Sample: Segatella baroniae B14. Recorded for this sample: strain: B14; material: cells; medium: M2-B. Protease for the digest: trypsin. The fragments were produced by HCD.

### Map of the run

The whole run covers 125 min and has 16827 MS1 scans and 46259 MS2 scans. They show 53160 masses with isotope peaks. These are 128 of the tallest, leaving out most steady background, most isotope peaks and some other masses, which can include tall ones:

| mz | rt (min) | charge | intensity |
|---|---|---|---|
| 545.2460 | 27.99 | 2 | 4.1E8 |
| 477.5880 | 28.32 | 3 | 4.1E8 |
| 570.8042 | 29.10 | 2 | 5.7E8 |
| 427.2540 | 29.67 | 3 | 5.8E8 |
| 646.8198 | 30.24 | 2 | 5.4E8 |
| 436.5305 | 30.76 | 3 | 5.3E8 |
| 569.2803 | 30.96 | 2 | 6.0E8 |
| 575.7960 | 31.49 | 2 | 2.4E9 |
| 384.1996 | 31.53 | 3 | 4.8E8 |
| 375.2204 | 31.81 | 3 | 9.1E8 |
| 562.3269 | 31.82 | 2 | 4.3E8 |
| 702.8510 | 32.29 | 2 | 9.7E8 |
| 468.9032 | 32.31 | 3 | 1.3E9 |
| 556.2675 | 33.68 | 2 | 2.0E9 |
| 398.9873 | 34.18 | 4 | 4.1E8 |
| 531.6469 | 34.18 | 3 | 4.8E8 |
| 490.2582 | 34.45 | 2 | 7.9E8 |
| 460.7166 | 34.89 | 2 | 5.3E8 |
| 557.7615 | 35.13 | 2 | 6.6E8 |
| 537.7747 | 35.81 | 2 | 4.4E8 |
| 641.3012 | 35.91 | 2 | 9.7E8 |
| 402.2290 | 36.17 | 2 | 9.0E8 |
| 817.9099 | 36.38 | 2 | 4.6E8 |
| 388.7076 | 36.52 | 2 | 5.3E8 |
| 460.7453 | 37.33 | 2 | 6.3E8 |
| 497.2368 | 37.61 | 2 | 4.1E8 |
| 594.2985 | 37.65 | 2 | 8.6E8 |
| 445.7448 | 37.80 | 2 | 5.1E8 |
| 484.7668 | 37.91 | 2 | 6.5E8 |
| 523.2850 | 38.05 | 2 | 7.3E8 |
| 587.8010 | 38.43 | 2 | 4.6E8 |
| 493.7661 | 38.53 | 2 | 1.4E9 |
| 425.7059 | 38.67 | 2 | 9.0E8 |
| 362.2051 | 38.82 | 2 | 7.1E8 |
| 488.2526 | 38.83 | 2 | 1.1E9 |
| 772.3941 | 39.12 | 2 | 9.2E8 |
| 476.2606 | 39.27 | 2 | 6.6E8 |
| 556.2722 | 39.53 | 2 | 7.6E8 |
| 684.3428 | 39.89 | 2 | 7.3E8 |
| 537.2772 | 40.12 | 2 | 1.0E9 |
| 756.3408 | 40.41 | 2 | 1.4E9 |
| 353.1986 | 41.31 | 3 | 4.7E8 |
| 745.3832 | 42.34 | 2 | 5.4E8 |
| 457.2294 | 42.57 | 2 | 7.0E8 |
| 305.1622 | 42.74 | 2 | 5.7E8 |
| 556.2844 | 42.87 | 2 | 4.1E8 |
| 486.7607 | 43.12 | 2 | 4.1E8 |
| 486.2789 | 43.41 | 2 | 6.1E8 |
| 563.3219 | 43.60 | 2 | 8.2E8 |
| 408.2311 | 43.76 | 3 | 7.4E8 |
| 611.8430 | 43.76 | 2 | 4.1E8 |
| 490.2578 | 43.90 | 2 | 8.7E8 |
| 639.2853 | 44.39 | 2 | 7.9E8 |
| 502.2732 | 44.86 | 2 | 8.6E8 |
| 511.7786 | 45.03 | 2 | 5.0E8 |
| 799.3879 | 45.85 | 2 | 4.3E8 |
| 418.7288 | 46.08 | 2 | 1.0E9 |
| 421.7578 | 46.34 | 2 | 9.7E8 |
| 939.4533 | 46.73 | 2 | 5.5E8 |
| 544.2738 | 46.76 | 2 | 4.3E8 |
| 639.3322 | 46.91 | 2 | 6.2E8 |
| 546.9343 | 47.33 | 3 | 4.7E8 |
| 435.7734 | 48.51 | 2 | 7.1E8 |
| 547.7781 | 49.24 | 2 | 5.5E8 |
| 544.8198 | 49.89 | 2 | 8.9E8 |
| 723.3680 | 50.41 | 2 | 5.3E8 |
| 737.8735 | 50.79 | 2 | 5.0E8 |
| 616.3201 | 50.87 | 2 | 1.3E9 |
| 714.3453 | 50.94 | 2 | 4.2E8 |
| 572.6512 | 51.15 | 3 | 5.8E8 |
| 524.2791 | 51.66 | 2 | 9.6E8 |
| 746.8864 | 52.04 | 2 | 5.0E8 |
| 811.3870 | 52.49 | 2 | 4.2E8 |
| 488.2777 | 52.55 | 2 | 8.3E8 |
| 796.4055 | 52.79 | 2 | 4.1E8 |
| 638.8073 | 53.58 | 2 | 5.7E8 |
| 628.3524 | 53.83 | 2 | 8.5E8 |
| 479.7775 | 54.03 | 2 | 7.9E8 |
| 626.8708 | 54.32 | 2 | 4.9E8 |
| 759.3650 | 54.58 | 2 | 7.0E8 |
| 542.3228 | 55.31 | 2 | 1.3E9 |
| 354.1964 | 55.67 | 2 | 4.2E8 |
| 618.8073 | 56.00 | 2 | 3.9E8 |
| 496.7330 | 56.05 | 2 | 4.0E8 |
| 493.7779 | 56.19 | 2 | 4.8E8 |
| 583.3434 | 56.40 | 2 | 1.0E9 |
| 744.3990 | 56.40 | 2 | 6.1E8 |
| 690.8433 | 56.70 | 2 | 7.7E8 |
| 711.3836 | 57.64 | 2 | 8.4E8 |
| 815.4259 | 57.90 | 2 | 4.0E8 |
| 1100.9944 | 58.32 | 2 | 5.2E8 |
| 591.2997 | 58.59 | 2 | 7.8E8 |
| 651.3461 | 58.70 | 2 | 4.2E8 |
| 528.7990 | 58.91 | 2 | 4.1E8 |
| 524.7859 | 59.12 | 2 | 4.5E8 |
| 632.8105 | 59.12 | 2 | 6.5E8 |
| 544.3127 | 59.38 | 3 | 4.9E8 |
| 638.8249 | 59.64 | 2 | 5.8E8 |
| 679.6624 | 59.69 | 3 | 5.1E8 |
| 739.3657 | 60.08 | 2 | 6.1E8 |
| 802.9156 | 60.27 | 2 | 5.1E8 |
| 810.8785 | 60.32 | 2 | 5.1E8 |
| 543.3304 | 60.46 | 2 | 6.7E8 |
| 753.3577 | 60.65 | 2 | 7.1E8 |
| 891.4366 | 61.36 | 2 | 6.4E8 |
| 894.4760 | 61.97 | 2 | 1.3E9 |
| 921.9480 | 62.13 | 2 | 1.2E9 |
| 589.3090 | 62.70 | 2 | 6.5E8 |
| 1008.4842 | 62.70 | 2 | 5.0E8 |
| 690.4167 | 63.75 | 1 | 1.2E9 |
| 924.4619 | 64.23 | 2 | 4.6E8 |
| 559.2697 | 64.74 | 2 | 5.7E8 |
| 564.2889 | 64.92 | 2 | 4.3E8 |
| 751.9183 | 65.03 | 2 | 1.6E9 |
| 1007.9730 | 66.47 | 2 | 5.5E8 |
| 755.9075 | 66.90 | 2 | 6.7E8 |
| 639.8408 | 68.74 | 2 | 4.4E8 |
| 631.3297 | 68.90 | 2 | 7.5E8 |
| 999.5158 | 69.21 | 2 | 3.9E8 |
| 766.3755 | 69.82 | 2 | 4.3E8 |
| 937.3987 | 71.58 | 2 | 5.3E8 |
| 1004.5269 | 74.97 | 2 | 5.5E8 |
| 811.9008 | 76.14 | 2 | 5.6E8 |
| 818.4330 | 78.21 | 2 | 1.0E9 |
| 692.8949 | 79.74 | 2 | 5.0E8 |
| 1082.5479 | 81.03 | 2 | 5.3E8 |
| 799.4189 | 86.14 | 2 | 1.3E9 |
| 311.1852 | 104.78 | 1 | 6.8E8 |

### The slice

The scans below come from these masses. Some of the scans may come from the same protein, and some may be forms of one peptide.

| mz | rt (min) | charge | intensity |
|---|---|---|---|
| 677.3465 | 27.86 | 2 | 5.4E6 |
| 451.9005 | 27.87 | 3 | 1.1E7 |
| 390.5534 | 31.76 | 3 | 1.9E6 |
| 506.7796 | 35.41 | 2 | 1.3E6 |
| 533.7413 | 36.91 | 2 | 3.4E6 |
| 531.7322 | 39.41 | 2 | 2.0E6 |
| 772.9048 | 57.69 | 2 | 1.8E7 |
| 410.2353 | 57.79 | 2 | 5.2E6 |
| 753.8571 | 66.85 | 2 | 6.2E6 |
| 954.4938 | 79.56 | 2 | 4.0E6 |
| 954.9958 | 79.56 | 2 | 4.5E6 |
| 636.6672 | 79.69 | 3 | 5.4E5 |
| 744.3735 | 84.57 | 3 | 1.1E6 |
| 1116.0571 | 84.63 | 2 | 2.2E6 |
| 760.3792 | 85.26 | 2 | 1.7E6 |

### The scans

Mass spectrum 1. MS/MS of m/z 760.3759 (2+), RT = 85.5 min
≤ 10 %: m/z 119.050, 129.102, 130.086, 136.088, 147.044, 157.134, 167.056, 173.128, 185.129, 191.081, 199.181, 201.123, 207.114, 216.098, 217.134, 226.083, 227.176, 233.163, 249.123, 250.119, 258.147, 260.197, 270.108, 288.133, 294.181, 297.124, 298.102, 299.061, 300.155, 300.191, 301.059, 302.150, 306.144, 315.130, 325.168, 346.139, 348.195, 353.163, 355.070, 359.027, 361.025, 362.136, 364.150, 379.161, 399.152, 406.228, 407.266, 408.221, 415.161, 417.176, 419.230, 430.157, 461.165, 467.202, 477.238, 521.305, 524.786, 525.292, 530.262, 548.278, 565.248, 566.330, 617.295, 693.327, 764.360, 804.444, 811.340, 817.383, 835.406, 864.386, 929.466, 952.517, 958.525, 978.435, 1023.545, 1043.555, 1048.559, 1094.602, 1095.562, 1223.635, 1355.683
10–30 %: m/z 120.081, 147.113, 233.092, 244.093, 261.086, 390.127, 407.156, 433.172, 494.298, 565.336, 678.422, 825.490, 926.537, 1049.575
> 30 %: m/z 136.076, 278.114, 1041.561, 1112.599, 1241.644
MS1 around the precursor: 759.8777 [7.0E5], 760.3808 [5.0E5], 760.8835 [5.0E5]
Peaks accounted for: y1+ (147.113), y2+ (260.197), y3+ (407.266), y4+ (494.298), y5+ (565.336), y6+ (678.422), y7+ (825.490), y8+ (926.537), y9+ (1041.561), y10+ (1112.599), y11+ (1241.644), y12+ (1355.683), b2+ (278.114), b3+ (407.156), y1-H2O+ (129.102), y1-NH3+ (130.086), y9-H2O+ (1023.545), y10-H2O+ (1094.602), y10-NH3+ (1095.562), y11-H2O+ (1223.635), b2-NH3+ (261.086), b3-NH3+ (390.127), b4-NH3+ (461.165), a2+ (250.119), a3+ (379.161), int(LA-CO) (157.134), int(LA) (185.129), int(NE-CO) (216.098), int(NE-H2O) (226.083), int(NE) (244.093), int(TF) (249.123), int(ASF-H2O) (288.133), int(ASF) (306.144), int(NEA) (315.130), int(DTF-H2O) (346.139), int(SFL) (348.195), int(DTF) (364.150), int(FLAS) (419.230), int(NEAD) (430.157), int(DTFL) (477.238), immonium F (120.081), immonium Y (136.076)
Candidate: YNEADTFLASFLK as its M+1 isotope
Confidence: confident

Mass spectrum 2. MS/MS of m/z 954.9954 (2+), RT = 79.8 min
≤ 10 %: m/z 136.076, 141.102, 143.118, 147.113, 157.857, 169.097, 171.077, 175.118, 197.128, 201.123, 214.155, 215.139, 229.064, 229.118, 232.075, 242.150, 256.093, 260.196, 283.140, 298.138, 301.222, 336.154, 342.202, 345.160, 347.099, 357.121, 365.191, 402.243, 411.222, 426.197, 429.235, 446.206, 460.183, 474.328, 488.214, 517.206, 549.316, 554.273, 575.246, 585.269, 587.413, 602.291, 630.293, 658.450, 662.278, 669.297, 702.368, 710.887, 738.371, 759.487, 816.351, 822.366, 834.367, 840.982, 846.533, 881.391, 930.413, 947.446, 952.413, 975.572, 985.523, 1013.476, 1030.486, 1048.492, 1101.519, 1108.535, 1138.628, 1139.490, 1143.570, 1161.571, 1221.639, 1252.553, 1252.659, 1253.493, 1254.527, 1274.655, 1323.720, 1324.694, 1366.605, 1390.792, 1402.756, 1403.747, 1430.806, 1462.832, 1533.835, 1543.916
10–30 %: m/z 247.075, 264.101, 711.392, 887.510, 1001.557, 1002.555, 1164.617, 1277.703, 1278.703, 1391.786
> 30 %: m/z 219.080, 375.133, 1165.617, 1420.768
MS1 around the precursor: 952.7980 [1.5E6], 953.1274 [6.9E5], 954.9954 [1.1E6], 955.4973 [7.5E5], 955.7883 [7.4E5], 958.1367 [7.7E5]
Peaks accounted for: y1+ (147.113), y2+ (260.196), y4+ (474.328), y5+ (587.413), y6+ (658.450), y8+ (846.533), y9+ (975.572), y10+ (1138.628), y12+ (1323.720), y13+ (1420.768), y13++ (710.887), b2+ (247.075), b3+ (375.133), b4+ (488.214), b5+ (585.269), y13-H2O+ (1402.756), y13-NH3+ (1403.747), y13-NH3++ (702.368), b2-H2O+ (229.064), b3-H2O+ (357.121), a2+ (219.080), int(PAN) (283.140), int(PANY) (446.206), int(PANYE) (575.246), int(PANYES) (662.278), immonium Y (136.076), y13++ 13C (711.392)
Candidate: DMQIPANYESTALTLLK as its M+1 isotope
Confidence: confident

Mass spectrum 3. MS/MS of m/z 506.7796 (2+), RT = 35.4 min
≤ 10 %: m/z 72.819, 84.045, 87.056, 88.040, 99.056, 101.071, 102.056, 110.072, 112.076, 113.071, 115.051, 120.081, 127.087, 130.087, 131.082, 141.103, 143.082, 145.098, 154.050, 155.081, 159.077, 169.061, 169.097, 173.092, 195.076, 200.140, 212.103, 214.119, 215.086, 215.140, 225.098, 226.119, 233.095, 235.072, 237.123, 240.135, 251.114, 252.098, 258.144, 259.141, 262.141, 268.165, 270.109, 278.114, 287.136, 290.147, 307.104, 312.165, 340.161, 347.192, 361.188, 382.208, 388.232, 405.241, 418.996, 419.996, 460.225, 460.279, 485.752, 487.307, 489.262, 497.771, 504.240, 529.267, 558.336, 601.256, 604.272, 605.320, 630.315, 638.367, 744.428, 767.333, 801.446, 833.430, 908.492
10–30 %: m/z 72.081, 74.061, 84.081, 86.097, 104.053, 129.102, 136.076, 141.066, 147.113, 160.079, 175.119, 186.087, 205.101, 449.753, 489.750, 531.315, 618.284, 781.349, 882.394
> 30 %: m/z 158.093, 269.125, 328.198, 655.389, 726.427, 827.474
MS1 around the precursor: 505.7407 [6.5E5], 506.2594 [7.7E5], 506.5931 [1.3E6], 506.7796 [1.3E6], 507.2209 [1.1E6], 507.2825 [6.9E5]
Peaks accounted for: y1+ (147.113), y3+ (347.192), y4+ (460.279), y5+ (531.315), y7+ (744.428), y8+ (801.446), y9++ (449.753), b2+ (212.103), b3+ (269.125), y1-H2O+ (129.102), y1-NH3+ (130.087), y2-H2O+ (258.144), b2-NH3+ (195.076), b3-H2O+ (251.114), b3-NH3+ (252.098), a1+ (87.056), parent-H2O++ (497.771), immonium V (72.081), immonium E-H2O (84.045), immonium K-NH3 (84.081), immonium L/I (86.097), immonium E (102.056)
Candidate: NPGNVALAEK
Confidence: fairly confident

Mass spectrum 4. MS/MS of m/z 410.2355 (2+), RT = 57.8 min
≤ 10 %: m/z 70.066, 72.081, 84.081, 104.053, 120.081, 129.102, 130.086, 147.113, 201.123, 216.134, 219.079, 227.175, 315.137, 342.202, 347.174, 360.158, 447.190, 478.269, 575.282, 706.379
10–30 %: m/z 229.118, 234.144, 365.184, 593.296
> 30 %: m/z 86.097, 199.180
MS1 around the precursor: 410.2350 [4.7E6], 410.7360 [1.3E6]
Peaks accounted for: y1+ (147.113), y2+ (234.144), y3+ (365.184), y4+ (478.269), y5+ (593.296), y6+ (706.379), b2+ (227.175), b3+ (342.202), y1-H2O+ (129.102), y1-NH3+ (130.086), y2-H2O+ (216.134), y3-H2O+ (347.174), y5-H2O+ (575.282), a2+ (199.180), int(LD-CO) (201.123), int(MS) (219.079), int(LD) (229.118), int(DLM) (360.158), int(DLMS) (447.190), immonium K-NH3 (84.081), immonium L/I (86.097), immonium M (104.053)
Candidate: LLDLMSK
Confidence: confident

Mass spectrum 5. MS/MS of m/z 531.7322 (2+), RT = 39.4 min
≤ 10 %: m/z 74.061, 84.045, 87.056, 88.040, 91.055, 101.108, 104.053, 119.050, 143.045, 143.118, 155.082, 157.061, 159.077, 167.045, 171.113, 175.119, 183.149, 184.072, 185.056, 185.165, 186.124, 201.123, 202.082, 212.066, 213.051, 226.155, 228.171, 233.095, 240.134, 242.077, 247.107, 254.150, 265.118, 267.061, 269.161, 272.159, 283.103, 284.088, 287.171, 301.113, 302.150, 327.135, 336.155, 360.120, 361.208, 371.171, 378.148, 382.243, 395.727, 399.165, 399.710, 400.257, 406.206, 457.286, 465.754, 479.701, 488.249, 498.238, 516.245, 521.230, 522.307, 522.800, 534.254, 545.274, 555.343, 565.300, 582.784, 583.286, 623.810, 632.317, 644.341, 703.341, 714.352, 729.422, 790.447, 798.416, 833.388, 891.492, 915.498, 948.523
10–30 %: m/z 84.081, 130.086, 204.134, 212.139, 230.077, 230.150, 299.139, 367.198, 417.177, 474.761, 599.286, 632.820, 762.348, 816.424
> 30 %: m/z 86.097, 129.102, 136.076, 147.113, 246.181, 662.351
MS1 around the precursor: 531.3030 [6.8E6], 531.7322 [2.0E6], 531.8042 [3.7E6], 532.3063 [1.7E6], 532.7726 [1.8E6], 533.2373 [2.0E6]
Peaks accounted for: y1+ (147.113), y2+ (204.134), y3+ (367.198), y4+ (498.238), y5+ (599.286), y6+ (762.348), y7+ (833.388), b2+ (230.077), b3+ (301.113), y1-H2O+ (129.102), y1-NH3+ (130.086), y2-H2O+ (186.124), b2-H2O+ (212.066), b2-NH3+ (213.051), b3-H2O+ (283.103), b3-NH3+ (284.088), a1+ (87.056), a2+ (202.082), int(AYT) (336.155), immonium T (74.061), immonium K-NH3 (84.081), immonium D (88.040), immonium K (101.108), immonium M (104.053), immonium Y (136.076)
Candidate: NDAYTMYGK
Confidence: confident
Probable co-eluting peptide: IGTKPGFDVK, charge 2, m/z 531.30; its peaks: b2+ (171.113), y2+ (246.181), b3+ (272.159), y3+ (361.208), b4+ (400.257), y5+ (565.300), y6+ (662.351), y7+ (790.447), b8+ (816.424), y8+ (891.492), b9+ (915.498)

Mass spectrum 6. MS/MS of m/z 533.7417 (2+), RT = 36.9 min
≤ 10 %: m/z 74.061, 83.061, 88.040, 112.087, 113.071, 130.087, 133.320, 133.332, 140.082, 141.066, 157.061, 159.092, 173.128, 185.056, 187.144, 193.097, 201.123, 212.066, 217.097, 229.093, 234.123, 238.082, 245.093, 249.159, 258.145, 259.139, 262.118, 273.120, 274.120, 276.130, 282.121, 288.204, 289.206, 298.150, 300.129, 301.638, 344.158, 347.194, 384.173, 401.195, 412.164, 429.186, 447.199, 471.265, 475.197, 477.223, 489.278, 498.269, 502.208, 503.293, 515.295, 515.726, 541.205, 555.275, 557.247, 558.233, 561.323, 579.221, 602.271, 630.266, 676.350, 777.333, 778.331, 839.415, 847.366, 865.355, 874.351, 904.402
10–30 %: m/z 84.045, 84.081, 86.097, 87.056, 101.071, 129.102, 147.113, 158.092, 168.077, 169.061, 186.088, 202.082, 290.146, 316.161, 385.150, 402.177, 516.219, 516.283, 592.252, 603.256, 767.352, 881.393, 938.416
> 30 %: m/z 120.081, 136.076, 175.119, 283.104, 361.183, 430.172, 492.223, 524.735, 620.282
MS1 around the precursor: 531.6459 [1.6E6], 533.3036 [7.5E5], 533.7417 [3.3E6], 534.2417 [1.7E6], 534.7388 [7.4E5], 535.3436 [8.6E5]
Peaks accounted for: y1+ (175.119), y2+ (290.146), y3+ (361.183), y4+ (492.223), y5+ (620.282), y6+ (767.352), y7+ (881.393), y8+ (938.416), b2+ (186.088), b3+ (300.129), b4+ (447.199), b7+ (777.333), y2-NH3+ (273.120), y3-NH3+ (344.158), y4-NH3+ (475.197), y5-H2O+ (602.271), y5-NH3+ (603.256), y5-H2O++ (301.638), b2-H2O+ (168.077), b2-NH3+ (169.061), b3-H2O+ (282.121), b3-NH3+ (283.104), b4-H2O+ (429.186), b4-NH3+ (430.172), b5-H2O+ (557.247), b5-NH3+ (558.233), b8-H2O+ (874.351), a1+ (101.071), a2+ (158.092), parent-H2O++ (524.735), int(NF-CO) (234.123), int(NF) (262.118), immonium Q-NH3 (84.045), immonium N (87.056), immonium D (88.040), immonium R-NH3 (112.087), immonium F (120.081)
Candidate: QGNFQMADR
Confidence: confident
Probable co-eluting peptide: NNYDTLAEK, charge 2, m/z 534.25; its peaks: y1+ (147.113), b2+ (229.093), y3+ (347.194), y5+ (561.323), y6+ (676.350), y7+ (839.415)

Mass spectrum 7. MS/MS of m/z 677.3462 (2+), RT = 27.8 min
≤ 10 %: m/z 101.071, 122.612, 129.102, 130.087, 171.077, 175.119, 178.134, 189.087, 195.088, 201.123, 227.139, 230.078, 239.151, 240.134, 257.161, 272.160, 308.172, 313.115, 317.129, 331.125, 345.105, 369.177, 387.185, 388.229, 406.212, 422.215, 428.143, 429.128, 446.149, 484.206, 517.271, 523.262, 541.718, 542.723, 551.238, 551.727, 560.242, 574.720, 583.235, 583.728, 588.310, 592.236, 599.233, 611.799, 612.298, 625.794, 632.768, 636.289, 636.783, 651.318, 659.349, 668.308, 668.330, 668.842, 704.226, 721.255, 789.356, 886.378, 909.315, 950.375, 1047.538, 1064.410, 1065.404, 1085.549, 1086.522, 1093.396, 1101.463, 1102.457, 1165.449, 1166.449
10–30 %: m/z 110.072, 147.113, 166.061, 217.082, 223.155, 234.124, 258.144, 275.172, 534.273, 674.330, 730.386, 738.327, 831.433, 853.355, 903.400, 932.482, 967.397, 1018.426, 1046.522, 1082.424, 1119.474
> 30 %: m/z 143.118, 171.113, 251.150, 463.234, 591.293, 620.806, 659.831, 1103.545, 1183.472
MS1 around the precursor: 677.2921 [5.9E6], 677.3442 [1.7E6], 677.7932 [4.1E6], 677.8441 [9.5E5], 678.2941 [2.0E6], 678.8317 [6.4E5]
Peaks accounted for: y1+ (175.119), y3+ (388.229), y4+ (517.271), y5+ (588.310), y6+ (659.349), y7+ (730.386), y8+ (831.433), y9+ (932.482), y10+ (1046.522), y11+ (1103.545), y12++ (620.806), b2+ (251.150), b3+ (308.172), b4+ (422.215), b5+ (523.262), y2-NH3+ (257.161), y11-NH3+ (1086.522), y12-H2O++ (611.799), y12-NH3++ (612.298), a2+ (223.155), immonium H (110.072)
Candidate: LHGNTTAAAENVR
Confidence: confident
Probable co-eluting peptide: AVTDNDM(ox)GAGMQK, charge 2, m/z 677.29; its peaks: y1+ (147.113), b2+ (171.113), b3+ (272.160), y2+ (275.172), b4+ (387.185), y3+ (406.212), y4+ (463.234), y5+ (534.273), y6+ (591.293), y7+ (738.327), y8+ (853.355), y9+ (967.397), y10+ (1082.424), y11+ (1183.472)

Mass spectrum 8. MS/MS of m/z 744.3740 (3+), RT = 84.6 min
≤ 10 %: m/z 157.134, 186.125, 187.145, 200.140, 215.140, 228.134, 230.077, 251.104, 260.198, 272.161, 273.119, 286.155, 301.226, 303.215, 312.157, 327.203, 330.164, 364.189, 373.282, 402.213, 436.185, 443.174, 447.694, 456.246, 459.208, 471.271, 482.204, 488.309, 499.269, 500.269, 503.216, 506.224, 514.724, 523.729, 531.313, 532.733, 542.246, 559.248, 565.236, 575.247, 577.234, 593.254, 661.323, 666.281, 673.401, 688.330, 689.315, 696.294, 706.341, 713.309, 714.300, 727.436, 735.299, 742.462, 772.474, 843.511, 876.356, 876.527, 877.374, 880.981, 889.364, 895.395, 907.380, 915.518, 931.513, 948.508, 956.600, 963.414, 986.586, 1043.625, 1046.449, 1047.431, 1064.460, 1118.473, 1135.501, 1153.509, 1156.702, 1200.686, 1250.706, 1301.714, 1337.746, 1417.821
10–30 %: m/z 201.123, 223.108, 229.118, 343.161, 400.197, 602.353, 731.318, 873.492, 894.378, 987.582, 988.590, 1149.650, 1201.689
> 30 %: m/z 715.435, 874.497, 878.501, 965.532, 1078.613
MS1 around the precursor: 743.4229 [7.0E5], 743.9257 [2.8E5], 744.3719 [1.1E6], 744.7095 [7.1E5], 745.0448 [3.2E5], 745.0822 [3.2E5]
Peaks accounted for: y2+ (260.198), y3+ (373.282), y3++ (187.145), y4+ (488.309), y5+ (602.353), y6+ (715.435), y7+ (878.501), y8+ (965.532), y9+ (1078.613), y10+ (1149.650), y11+ (1250.706), y12+ (1337.746), b2+ (229.118), b3+ (330.164), b4+ (459.208), b7+ (731.318), b8+ (894.378), b11+ (1153.509), y8-NH3+ (948.508), b3-H2O+ (312.157), b5-H2O+ (542.246), b7-H2O+ (713.309), b7-NH3+ (714.300), b8-NH3+ (877.374), b9-H2O+ (963.414), b10-H2O+ (1064.460), b11-H2O+ (1135.501), a2+ (201.123), int(IN-CO) (200.140), int(YS-CO) (223.108), int(IN) (228.134), int(ND) (230.077), int(YS) (251.104), int(AIS) (272.161), int(TGN) (273.119), int(IND) (343.161), int(ISY) (364.189), int(TGNY) (436.185), int(INDI) (456.246), int(YIND) (506.224)
Candidate: VETETGNYSTAISYINDILK
Confidence: confident
Probable co-eluting peptide: VWNVIPFVGAGLGR, charge 2, m/z 742.92; its peaks: b2+ (286.155), b3+ (400.197), b4+ (499.269), y9+ (873.492), y10+ (986.586)

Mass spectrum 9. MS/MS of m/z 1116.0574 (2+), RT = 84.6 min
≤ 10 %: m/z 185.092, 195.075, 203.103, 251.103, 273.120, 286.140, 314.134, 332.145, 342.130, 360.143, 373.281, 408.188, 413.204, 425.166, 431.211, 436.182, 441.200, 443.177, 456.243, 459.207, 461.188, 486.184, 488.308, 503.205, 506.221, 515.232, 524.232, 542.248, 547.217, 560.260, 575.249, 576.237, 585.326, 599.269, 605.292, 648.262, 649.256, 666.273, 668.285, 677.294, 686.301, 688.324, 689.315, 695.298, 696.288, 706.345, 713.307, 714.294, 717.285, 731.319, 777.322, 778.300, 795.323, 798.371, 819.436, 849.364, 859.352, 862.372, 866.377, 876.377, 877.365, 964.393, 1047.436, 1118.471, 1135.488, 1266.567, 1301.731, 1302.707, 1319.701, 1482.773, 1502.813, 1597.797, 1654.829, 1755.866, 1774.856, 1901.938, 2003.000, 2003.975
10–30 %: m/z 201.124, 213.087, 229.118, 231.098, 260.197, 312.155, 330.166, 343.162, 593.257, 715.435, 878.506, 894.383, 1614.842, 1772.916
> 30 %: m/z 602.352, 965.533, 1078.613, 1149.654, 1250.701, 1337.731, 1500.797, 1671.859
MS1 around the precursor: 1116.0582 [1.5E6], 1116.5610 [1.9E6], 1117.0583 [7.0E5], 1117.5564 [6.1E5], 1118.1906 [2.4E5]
The same neutral mass as scan 8, in a different charge state and at about the same time. Shared peaks include that scan's y5+, y6+, y7+, y8+, y9+, y10+, y11+ and y12+.
Peaks accounted for: y2+ (260.197), y3+ (373.281), y4+ (488.308), y5+ (602.352), y6+ (715.435), y7+ (878.506), y8+ (965.533), y9+ (1078.613), y10+ (1149.654), y11+ (1250.701), y12+ (1337.731), y13+ (1500.797), y14+ (1614.842), y15+ (1671.859), y16+ (1772.916), y17+ (1901.938), y18+ (2003.000), b2+ (229.118), b3+ (330.166), b4+ (459.207), b5+ (560.260), b7+ (731.319), b8+ (894.383), y5-NH3+ (585.326), y13-H2O+ (1482.773), y14-NH3+ (1597.797), y15-NH3+ (1654.829), y16-NH3+ (1755.866), b3-H2O+ (312.155), b4-H2O+ (441.200), b5-H2O+ (542.248), b6-H2O+ (599.269), b7-H2O+ (713.307), b7-NH3+ (714.294), b8-H2O+ (876.377), b8-NH3+ (877.365), b9-NH3+ (964.393), b11-H2O+ (1135.488), a2+ (201.124), a4+ (431.211), int(ET-CO) (203.103), int(ET-H2O) (213.087), int(ET) (231.098), int(YS) (251.103), int(TGN) (273.120), int(TET-H2O) (314.134), int(TET) (332.145), int(ETE-H2O) (342.130), int(IND) (343.162), int(ETE) (360.143), int(TGNY) (436.182), int(INDI) (456.243), int(ETET) (461.188), int(YIND) (506.221)
Candidate: VETETGNYSTAISYINDILK
Confidence: confident

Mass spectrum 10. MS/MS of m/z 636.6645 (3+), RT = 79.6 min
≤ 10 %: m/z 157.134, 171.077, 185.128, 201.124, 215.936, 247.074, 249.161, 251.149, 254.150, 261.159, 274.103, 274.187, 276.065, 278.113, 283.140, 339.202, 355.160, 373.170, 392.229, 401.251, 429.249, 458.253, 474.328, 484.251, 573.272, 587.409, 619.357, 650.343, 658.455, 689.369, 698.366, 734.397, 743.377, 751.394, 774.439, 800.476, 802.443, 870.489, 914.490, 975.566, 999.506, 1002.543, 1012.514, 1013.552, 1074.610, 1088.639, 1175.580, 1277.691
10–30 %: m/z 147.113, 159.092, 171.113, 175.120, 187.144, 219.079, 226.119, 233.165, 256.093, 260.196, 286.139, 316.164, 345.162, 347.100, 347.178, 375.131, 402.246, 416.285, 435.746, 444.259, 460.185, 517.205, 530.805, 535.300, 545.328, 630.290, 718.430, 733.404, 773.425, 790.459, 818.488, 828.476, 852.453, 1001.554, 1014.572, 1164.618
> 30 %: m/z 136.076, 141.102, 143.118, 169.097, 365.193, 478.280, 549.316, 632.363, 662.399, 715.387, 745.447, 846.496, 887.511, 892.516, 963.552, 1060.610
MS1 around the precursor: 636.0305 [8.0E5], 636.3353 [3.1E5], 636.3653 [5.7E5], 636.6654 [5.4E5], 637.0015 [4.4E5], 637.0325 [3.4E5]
Peaks accounted for: y1+ (147.113), y2+ (260.196), y3++ (187.144), y4+ (474.328), y5+ (587.409), y6+ (658.455), y9+ (975.566), b2+ (247.074), b3+ (375.131), a2+ (219.079), immonium Y (136.076)
Candidate: DMQIPANYESTALTLLK
Confidence: fairly confident
Probable co-eluting peptide: GIDC(cam)ALLYNPQLFQVR, charge 3, m/z 636.33; its peaks: b2+ (171.113), y1+ (175.120), y2+ (274.187), b3+ (286.139), y3+ (402.246), b5+ (517.205), y4+ (549.316), b6+ (630.290), y5+ (662.399), b7+ (743.377), y6+ (790.459), y7+ (887.511), y8+ (1001.554), y9+ (1164.618), y10+ (1277.691)

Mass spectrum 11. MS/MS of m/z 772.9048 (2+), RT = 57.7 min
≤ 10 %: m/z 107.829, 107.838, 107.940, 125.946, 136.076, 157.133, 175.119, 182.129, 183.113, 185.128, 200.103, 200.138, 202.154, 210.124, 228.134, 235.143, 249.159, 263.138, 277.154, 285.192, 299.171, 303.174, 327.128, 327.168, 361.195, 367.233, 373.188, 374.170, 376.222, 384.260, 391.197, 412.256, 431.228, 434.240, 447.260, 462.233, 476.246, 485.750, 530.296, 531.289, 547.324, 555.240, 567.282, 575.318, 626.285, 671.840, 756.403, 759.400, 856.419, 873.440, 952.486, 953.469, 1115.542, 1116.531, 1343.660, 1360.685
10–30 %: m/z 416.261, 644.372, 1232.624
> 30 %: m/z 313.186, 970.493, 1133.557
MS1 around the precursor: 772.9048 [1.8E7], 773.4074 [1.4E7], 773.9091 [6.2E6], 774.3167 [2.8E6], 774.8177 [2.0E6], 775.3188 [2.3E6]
Peaks accounted for: y1+ (175.119), y2+ (303.174), y3+ (416.261), y4+ (531.289), y5+ (644.372), y6+ (759.400), y7+ (873.440), y8+ (970.493), y8++ (485.750), y9+ (1133.557), y9++ (567.282), y10+ (1232.624), y11+ (1360.685), b2+ (185.128), b3+ (313.186), b4+ (412.256), b5+ (575.318), y7-NH3+ (856.419), y8-H2O+ (952.486), y8-NH3+ (953.469), y9-H2O+ (1115.542), y9-NH3+ (1116.531), y11-NH3+ (1343.660), y11-H2O++ (671.840), a2+ (157.133), a3+ (285.192), a4+ (384.260), a5+ (547.324), int(AQ) (200.103), int(QV-CO) (200.138), int(QV) (228.134), int(VY-CO) (235.143), int(VY) (263.138), int(AQV) (299.171), int(PND) (327.128), int(QVY) (391.197), int(AQVY) (462.233), int(PNDID) (555.240), immonium Y (136.076)
Candidate: IAQVYPNDIDLQR
Confidence: confident

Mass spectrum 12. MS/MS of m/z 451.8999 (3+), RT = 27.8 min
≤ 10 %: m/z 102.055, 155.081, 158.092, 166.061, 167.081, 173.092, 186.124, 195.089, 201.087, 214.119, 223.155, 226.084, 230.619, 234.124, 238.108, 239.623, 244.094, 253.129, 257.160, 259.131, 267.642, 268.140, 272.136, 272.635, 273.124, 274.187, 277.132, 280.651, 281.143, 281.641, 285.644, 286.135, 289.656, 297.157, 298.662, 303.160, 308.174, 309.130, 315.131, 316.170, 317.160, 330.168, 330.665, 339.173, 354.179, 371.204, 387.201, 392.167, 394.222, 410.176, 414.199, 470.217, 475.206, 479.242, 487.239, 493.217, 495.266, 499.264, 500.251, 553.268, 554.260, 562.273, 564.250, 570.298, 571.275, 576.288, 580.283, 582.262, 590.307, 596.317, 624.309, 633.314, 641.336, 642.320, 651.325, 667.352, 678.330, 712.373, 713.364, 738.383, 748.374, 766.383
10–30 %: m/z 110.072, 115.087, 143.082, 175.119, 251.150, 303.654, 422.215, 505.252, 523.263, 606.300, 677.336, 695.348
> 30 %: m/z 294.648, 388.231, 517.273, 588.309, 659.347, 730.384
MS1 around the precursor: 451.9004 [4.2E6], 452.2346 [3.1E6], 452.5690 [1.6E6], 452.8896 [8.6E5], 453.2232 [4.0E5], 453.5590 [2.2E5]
Same neutral mass as scan 7, in a different charge state and at about the same time. Shared peaks include that scan's b4+, b5+, y1+, y3+, y4+, y5+, y6+ and y7+.
Peaks accounted for: y1+ (175.119), y2+ (274.187), y3+ (388.231), y4+ (517.273), y5+ (588.309), y6+ (659.347), y7+ (730.384), b2+ (251.150), b3+ (308.174), b4+ (422.215), b5+ (523.263), b6+ (624.309), b7+ (695.348), b8+ (766.383), y1-NH3+ (158.092), y2-NH3+ (257.160), y3-NH3+ (371.204), y4-H2O+ (499.264), y4-NH3+ (500.251), y5-H2O+ (570.298), y6-H2O+ (641.336), y6-NH3+ (642.320), y7-H2O+ (712.373), y7-NH3+ (713.364), b5-H2O+ (505.252), b5-H2O++ (253.129), b6-H2O+ (606.300), b6-H2O++ (303.654), b7-H2O+ (677.336), b7-H2O++ (339.173), b8-H2O+ (748.374), a2+ (223.155), a4+ (394.222), a5+ (495.266), a6+ (596.317), a7+ (667.352), int(AA-CO) (115.087), int(AA) (143.082), int(TA-H2O) (155.081), int(TA) (173.092), int(NV-CO) (186.124), int(HG) (195.089), int(AE) (201.087), int(NV) (214.119), int(EN-H2O) (226.084), int(EN) (244.094), int(HGN) (309.130), int(AEN) (315.131), int(HGNT) (410.176), int(AENV) (414.199), immonium E (102.055), immonium H (110.072)
Candidate: LHGNTTAAAENVR
Confidence: confident

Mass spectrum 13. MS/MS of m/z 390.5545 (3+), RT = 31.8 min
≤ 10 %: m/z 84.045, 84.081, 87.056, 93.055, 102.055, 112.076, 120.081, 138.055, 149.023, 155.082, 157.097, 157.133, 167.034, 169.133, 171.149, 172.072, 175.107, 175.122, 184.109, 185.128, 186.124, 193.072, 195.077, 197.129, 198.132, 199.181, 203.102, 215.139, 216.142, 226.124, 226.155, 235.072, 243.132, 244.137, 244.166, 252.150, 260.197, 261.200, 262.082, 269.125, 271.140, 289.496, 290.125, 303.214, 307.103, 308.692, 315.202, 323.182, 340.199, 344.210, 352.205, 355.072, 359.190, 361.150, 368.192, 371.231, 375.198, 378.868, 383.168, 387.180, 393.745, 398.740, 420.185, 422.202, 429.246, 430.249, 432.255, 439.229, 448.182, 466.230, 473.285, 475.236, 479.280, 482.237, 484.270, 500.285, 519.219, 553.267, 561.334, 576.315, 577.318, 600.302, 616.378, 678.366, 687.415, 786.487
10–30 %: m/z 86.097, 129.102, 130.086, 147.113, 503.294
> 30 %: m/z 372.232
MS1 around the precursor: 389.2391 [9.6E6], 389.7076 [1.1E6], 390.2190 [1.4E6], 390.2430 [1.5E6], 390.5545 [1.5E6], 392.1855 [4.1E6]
Peaks accounted for: y1+ (175.122), y2+ (303.214), y3+ (432.255), y4+ (503.294), y4++ (252.150), y5+ (616.378), y5++ (308.692), y6+ (687.415), y6++ (344.210), y7+ (786.487), y7++ (393.745), y9++ (479.280), y10+++ (352.205), b3+ (269.125), b4+ (383.168), b5+ (482.237), b2-NH3+ (195.077), a1+ (87.056), a2+ (184.109), int(GNV) (271.140), int(PGNV) (368.192), int(PGNVA) (439.229), immonium E-H2O (84.045), immonium K-NH3 (84.081), immonium L/I (86.097), immonium E (102.055)
Candidate: NPGNVALAEKR as its M+1 isotope
Confidence: confident

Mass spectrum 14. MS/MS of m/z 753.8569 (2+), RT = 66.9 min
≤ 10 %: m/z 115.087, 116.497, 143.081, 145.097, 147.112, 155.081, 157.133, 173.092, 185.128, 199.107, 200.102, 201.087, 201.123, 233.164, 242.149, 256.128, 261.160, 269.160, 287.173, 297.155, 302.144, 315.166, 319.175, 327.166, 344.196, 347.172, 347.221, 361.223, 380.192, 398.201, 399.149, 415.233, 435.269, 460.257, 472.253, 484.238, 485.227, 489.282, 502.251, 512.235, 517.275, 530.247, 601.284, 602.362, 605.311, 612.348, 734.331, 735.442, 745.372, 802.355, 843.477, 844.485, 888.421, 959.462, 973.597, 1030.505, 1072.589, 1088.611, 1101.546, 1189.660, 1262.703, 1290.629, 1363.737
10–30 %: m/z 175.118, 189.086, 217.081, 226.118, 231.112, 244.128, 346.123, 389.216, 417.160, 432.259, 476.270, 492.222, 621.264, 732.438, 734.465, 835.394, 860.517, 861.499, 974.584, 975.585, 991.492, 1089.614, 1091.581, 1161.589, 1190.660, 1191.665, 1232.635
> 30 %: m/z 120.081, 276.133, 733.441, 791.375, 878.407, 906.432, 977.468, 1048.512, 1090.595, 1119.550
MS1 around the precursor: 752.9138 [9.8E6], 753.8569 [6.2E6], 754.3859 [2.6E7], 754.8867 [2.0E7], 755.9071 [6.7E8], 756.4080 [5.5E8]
Peaks accounted for: y1+ (175.118), y4+ (492.222), y5+ (621.264), y7+ (835.394), y8+ (906.432), y9+ (977.468), y11+ (1161.589), y12+ (1290.629), b2+ (217.081), b3+ (346.123), b4+ (417.160), b5+ (530.247), b6+ (601.284), y8-H2O+ (888.421), y9-H2O+ (959.462), b4-H2O+ (399.149), b5-H2O+ (512.235), a2+ (189.086), a5+ (502.251), int(AAT-H2O) (226.118), int(AAT) (244.128)
Candidate: SEEALAATIEGMER
Confidence: confident
Probable co-eluting peptide: GAFLAGLSGEEESLK, charge 2, m/z 754.38; its peaks: y1+ (147.112), b3+ (276.133), b4+ (389.216), b5+ (460.257), y4+ (476.270), b6+ (517.275), y5+ (605.311), y7+ (791.375), y8+ (878.407), y9+ (991.492), y10+ (1048.512), y11+ (1119.550), y12+ (1232.635)

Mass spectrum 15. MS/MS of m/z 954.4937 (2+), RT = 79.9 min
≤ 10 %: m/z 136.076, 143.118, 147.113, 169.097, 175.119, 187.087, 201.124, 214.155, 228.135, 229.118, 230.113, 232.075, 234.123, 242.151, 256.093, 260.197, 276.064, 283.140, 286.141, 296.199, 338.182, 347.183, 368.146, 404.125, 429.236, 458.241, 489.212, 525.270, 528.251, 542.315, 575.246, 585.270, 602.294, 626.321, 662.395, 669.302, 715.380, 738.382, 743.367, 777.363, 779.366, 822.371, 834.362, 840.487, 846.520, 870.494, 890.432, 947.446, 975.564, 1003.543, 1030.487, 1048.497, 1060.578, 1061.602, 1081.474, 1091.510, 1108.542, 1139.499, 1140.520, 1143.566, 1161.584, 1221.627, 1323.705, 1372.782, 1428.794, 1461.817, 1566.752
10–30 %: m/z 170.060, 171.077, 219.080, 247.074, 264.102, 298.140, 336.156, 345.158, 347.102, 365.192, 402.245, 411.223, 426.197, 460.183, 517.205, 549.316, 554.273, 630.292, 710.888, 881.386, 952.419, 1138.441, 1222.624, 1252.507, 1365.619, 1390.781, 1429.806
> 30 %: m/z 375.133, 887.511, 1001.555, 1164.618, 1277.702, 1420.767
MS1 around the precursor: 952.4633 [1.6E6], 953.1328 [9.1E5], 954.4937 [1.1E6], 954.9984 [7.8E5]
Same neutral mass as scan 10, at another charge and at about the same time. Shared peaks include scan 10's b2+, b3+, y1+, y2+ and y9+.
Peaks accounted for: y1+ (147.113), y2+ (260.197), y9+ (975.564), y12+ (1323.705), y13+ (1420.767), y13++ (710.888), b2+ (247.074), b3+ (375.133), b5+ (585.270), a2+ (219.080), int(PAN) (283.140), int(PANYE) (575.246), immonium Y (136.076)
Candidate: DMQIPANYESTALTLLK
Confidence: fairly confident
Probable co-eluting peptide: GIDC(cam)ALLYNPQLFQVR, charge 2, m/z 954.00; its peaks: y1+ (175.119), b3+ (286.141), y3+ (402.245), b5+ (517.205), y4+ (549.316), b6+ (630.292), y5+ (662.395), y7+ (887.511), y8+ (1001.555), y9+ (1164.618), y10+ (1277.702), y11+ (1390.781), y12+ (1461.817)

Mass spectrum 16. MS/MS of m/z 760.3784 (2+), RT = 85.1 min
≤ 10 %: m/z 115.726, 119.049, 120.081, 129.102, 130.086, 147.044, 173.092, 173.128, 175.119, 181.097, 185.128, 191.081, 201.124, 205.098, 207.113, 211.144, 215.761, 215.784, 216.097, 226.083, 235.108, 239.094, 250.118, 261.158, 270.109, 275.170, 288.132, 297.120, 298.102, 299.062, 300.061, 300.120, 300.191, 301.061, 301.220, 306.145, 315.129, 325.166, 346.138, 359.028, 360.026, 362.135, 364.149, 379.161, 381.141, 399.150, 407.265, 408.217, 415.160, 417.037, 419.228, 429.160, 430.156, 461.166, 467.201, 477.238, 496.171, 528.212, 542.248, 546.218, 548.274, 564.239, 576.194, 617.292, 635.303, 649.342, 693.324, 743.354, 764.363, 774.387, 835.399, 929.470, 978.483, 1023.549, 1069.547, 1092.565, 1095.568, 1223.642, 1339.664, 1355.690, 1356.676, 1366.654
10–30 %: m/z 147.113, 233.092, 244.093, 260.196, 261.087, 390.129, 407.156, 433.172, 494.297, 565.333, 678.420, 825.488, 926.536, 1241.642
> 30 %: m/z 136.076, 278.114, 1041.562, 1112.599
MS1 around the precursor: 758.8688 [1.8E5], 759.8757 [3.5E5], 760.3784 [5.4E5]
Peaks accounted for: y1+ (147.113), y2+ (260.196), y3+ (407.265), y4+ (494.297), y5+ (565.333), y6+ (678.420), y7+ (825.488), y8+ (926.536), y9+ (1041.562), y10+ (1112.599), y11+ (1241.642), y12+ (1355.690), b2+ (278.114), b3+ (407.156), y1-H2O+ (129.102), y1-NH3+ (130.086), y9-H2O+ (1023.549), y10-NH3+ (1095.568), b2-NH3+ (261.087), b3-NH3+ (390.129), b4-NH3+ (461.166), b5-NH3+ (576.194), a2+ (250.118), a3+ (379.161), int(LA) (185.128), int(SF-CO) (207.113), int(NE-CO) (216.097), int(NE-H2O) (226.083), int(SF) (235.108), int(NE) (244.093), int(FL) (261.158), int(ASF-H2O) (288.132), int(NEA-H2O) (297.120), int(ASF) (306.145), int(NEA) (315.129), int(DTF-H2O) (346.138), int(DTF) (364.149), int(FLAS) (419.228), int(NEAD) (430.156), int(DTFL) (477.238), immonium F (120.081), immonium Y (136.076)
Candidate: YNEADTFLASFLK as its M+1 isotope
Confidence: confident

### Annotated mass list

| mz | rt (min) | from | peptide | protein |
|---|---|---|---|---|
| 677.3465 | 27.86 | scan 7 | LHGNTTAAAENVR | Tetratricopeptide repeat domain protein (D8DWF6) |
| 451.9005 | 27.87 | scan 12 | LHGNTTAAAENVR | Tetratricopeptide repeat domain protein (D8DWF6) |
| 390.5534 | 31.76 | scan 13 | NPGNVALAEKR as its M+1 isotope | Tetratricopeptide repeat domain protein (D8DWF6) |
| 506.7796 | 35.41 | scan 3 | NPGNVALAEK | Tetratricopeptide repeat domain protein (D8DWF6) |
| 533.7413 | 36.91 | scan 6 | QGNFQMADR | Tetratricopeptide repeat domain protein (D8DWF6) |
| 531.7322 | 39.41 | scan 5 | NDAYTMYGK | Tetratricopeptide repeat domain protein (D8DWF6) |
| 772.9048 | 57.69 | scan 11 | IAQVYPNDIDLQR | Tetratricopeptide repeat domain protein (D8DWF6) |
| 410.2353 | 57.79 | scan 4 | LLDLMSK | Tetratricopeptide repeat domain protein (D8DWF6) |
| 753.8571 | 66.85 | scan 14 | SEEALAATIEGMER | Tetratricopeptide repeat domain protein (D8DWF6) |
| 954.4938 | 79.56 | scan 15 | DMQIPANYESTALTLLK | Tetratricopeptide repeat domain protein (D8DWF6) |
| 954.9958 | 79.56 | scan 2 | DMQIPANYESTALTLLK as its M+1 isotope | Tetratricopeptide repeat domain protein (D8DWF6) |
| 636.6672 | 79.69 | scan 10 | DMQIPANYESTALTLLK | Tetratricopeptide repeat domain protein (D8DWF6) |
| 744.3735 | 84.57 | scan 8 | VETETGNYSTAISYINDILK | Tetratricopeptide repeat domain protein (D8DWF6) |
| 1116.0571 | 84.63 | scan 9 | VETETGNYSTAISYINDILK | Tetratricopeptide repeat domain protein (D8DWF6) |
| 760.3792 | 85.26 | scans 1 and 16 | YNEADTFLASFLK as its M+1 isotope | Tetratricopeptide repeat domain protein (D8DWF6) |

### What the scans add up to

- Scans 1, 2, 3, 4, 5, 6, 7, 8, 9, 10, 11, 12, 13, 14, 15 and 16: 11 peptides of Tetratricopeptide repeat domain protein (PBR_1988, D8DWF6, Segatella baroniae). These scans cover residues 30-46, 111-130, 149-157, 162-174, 189-201, 227-251, 261-273, 298-306 and 448-454 of its 982 residues.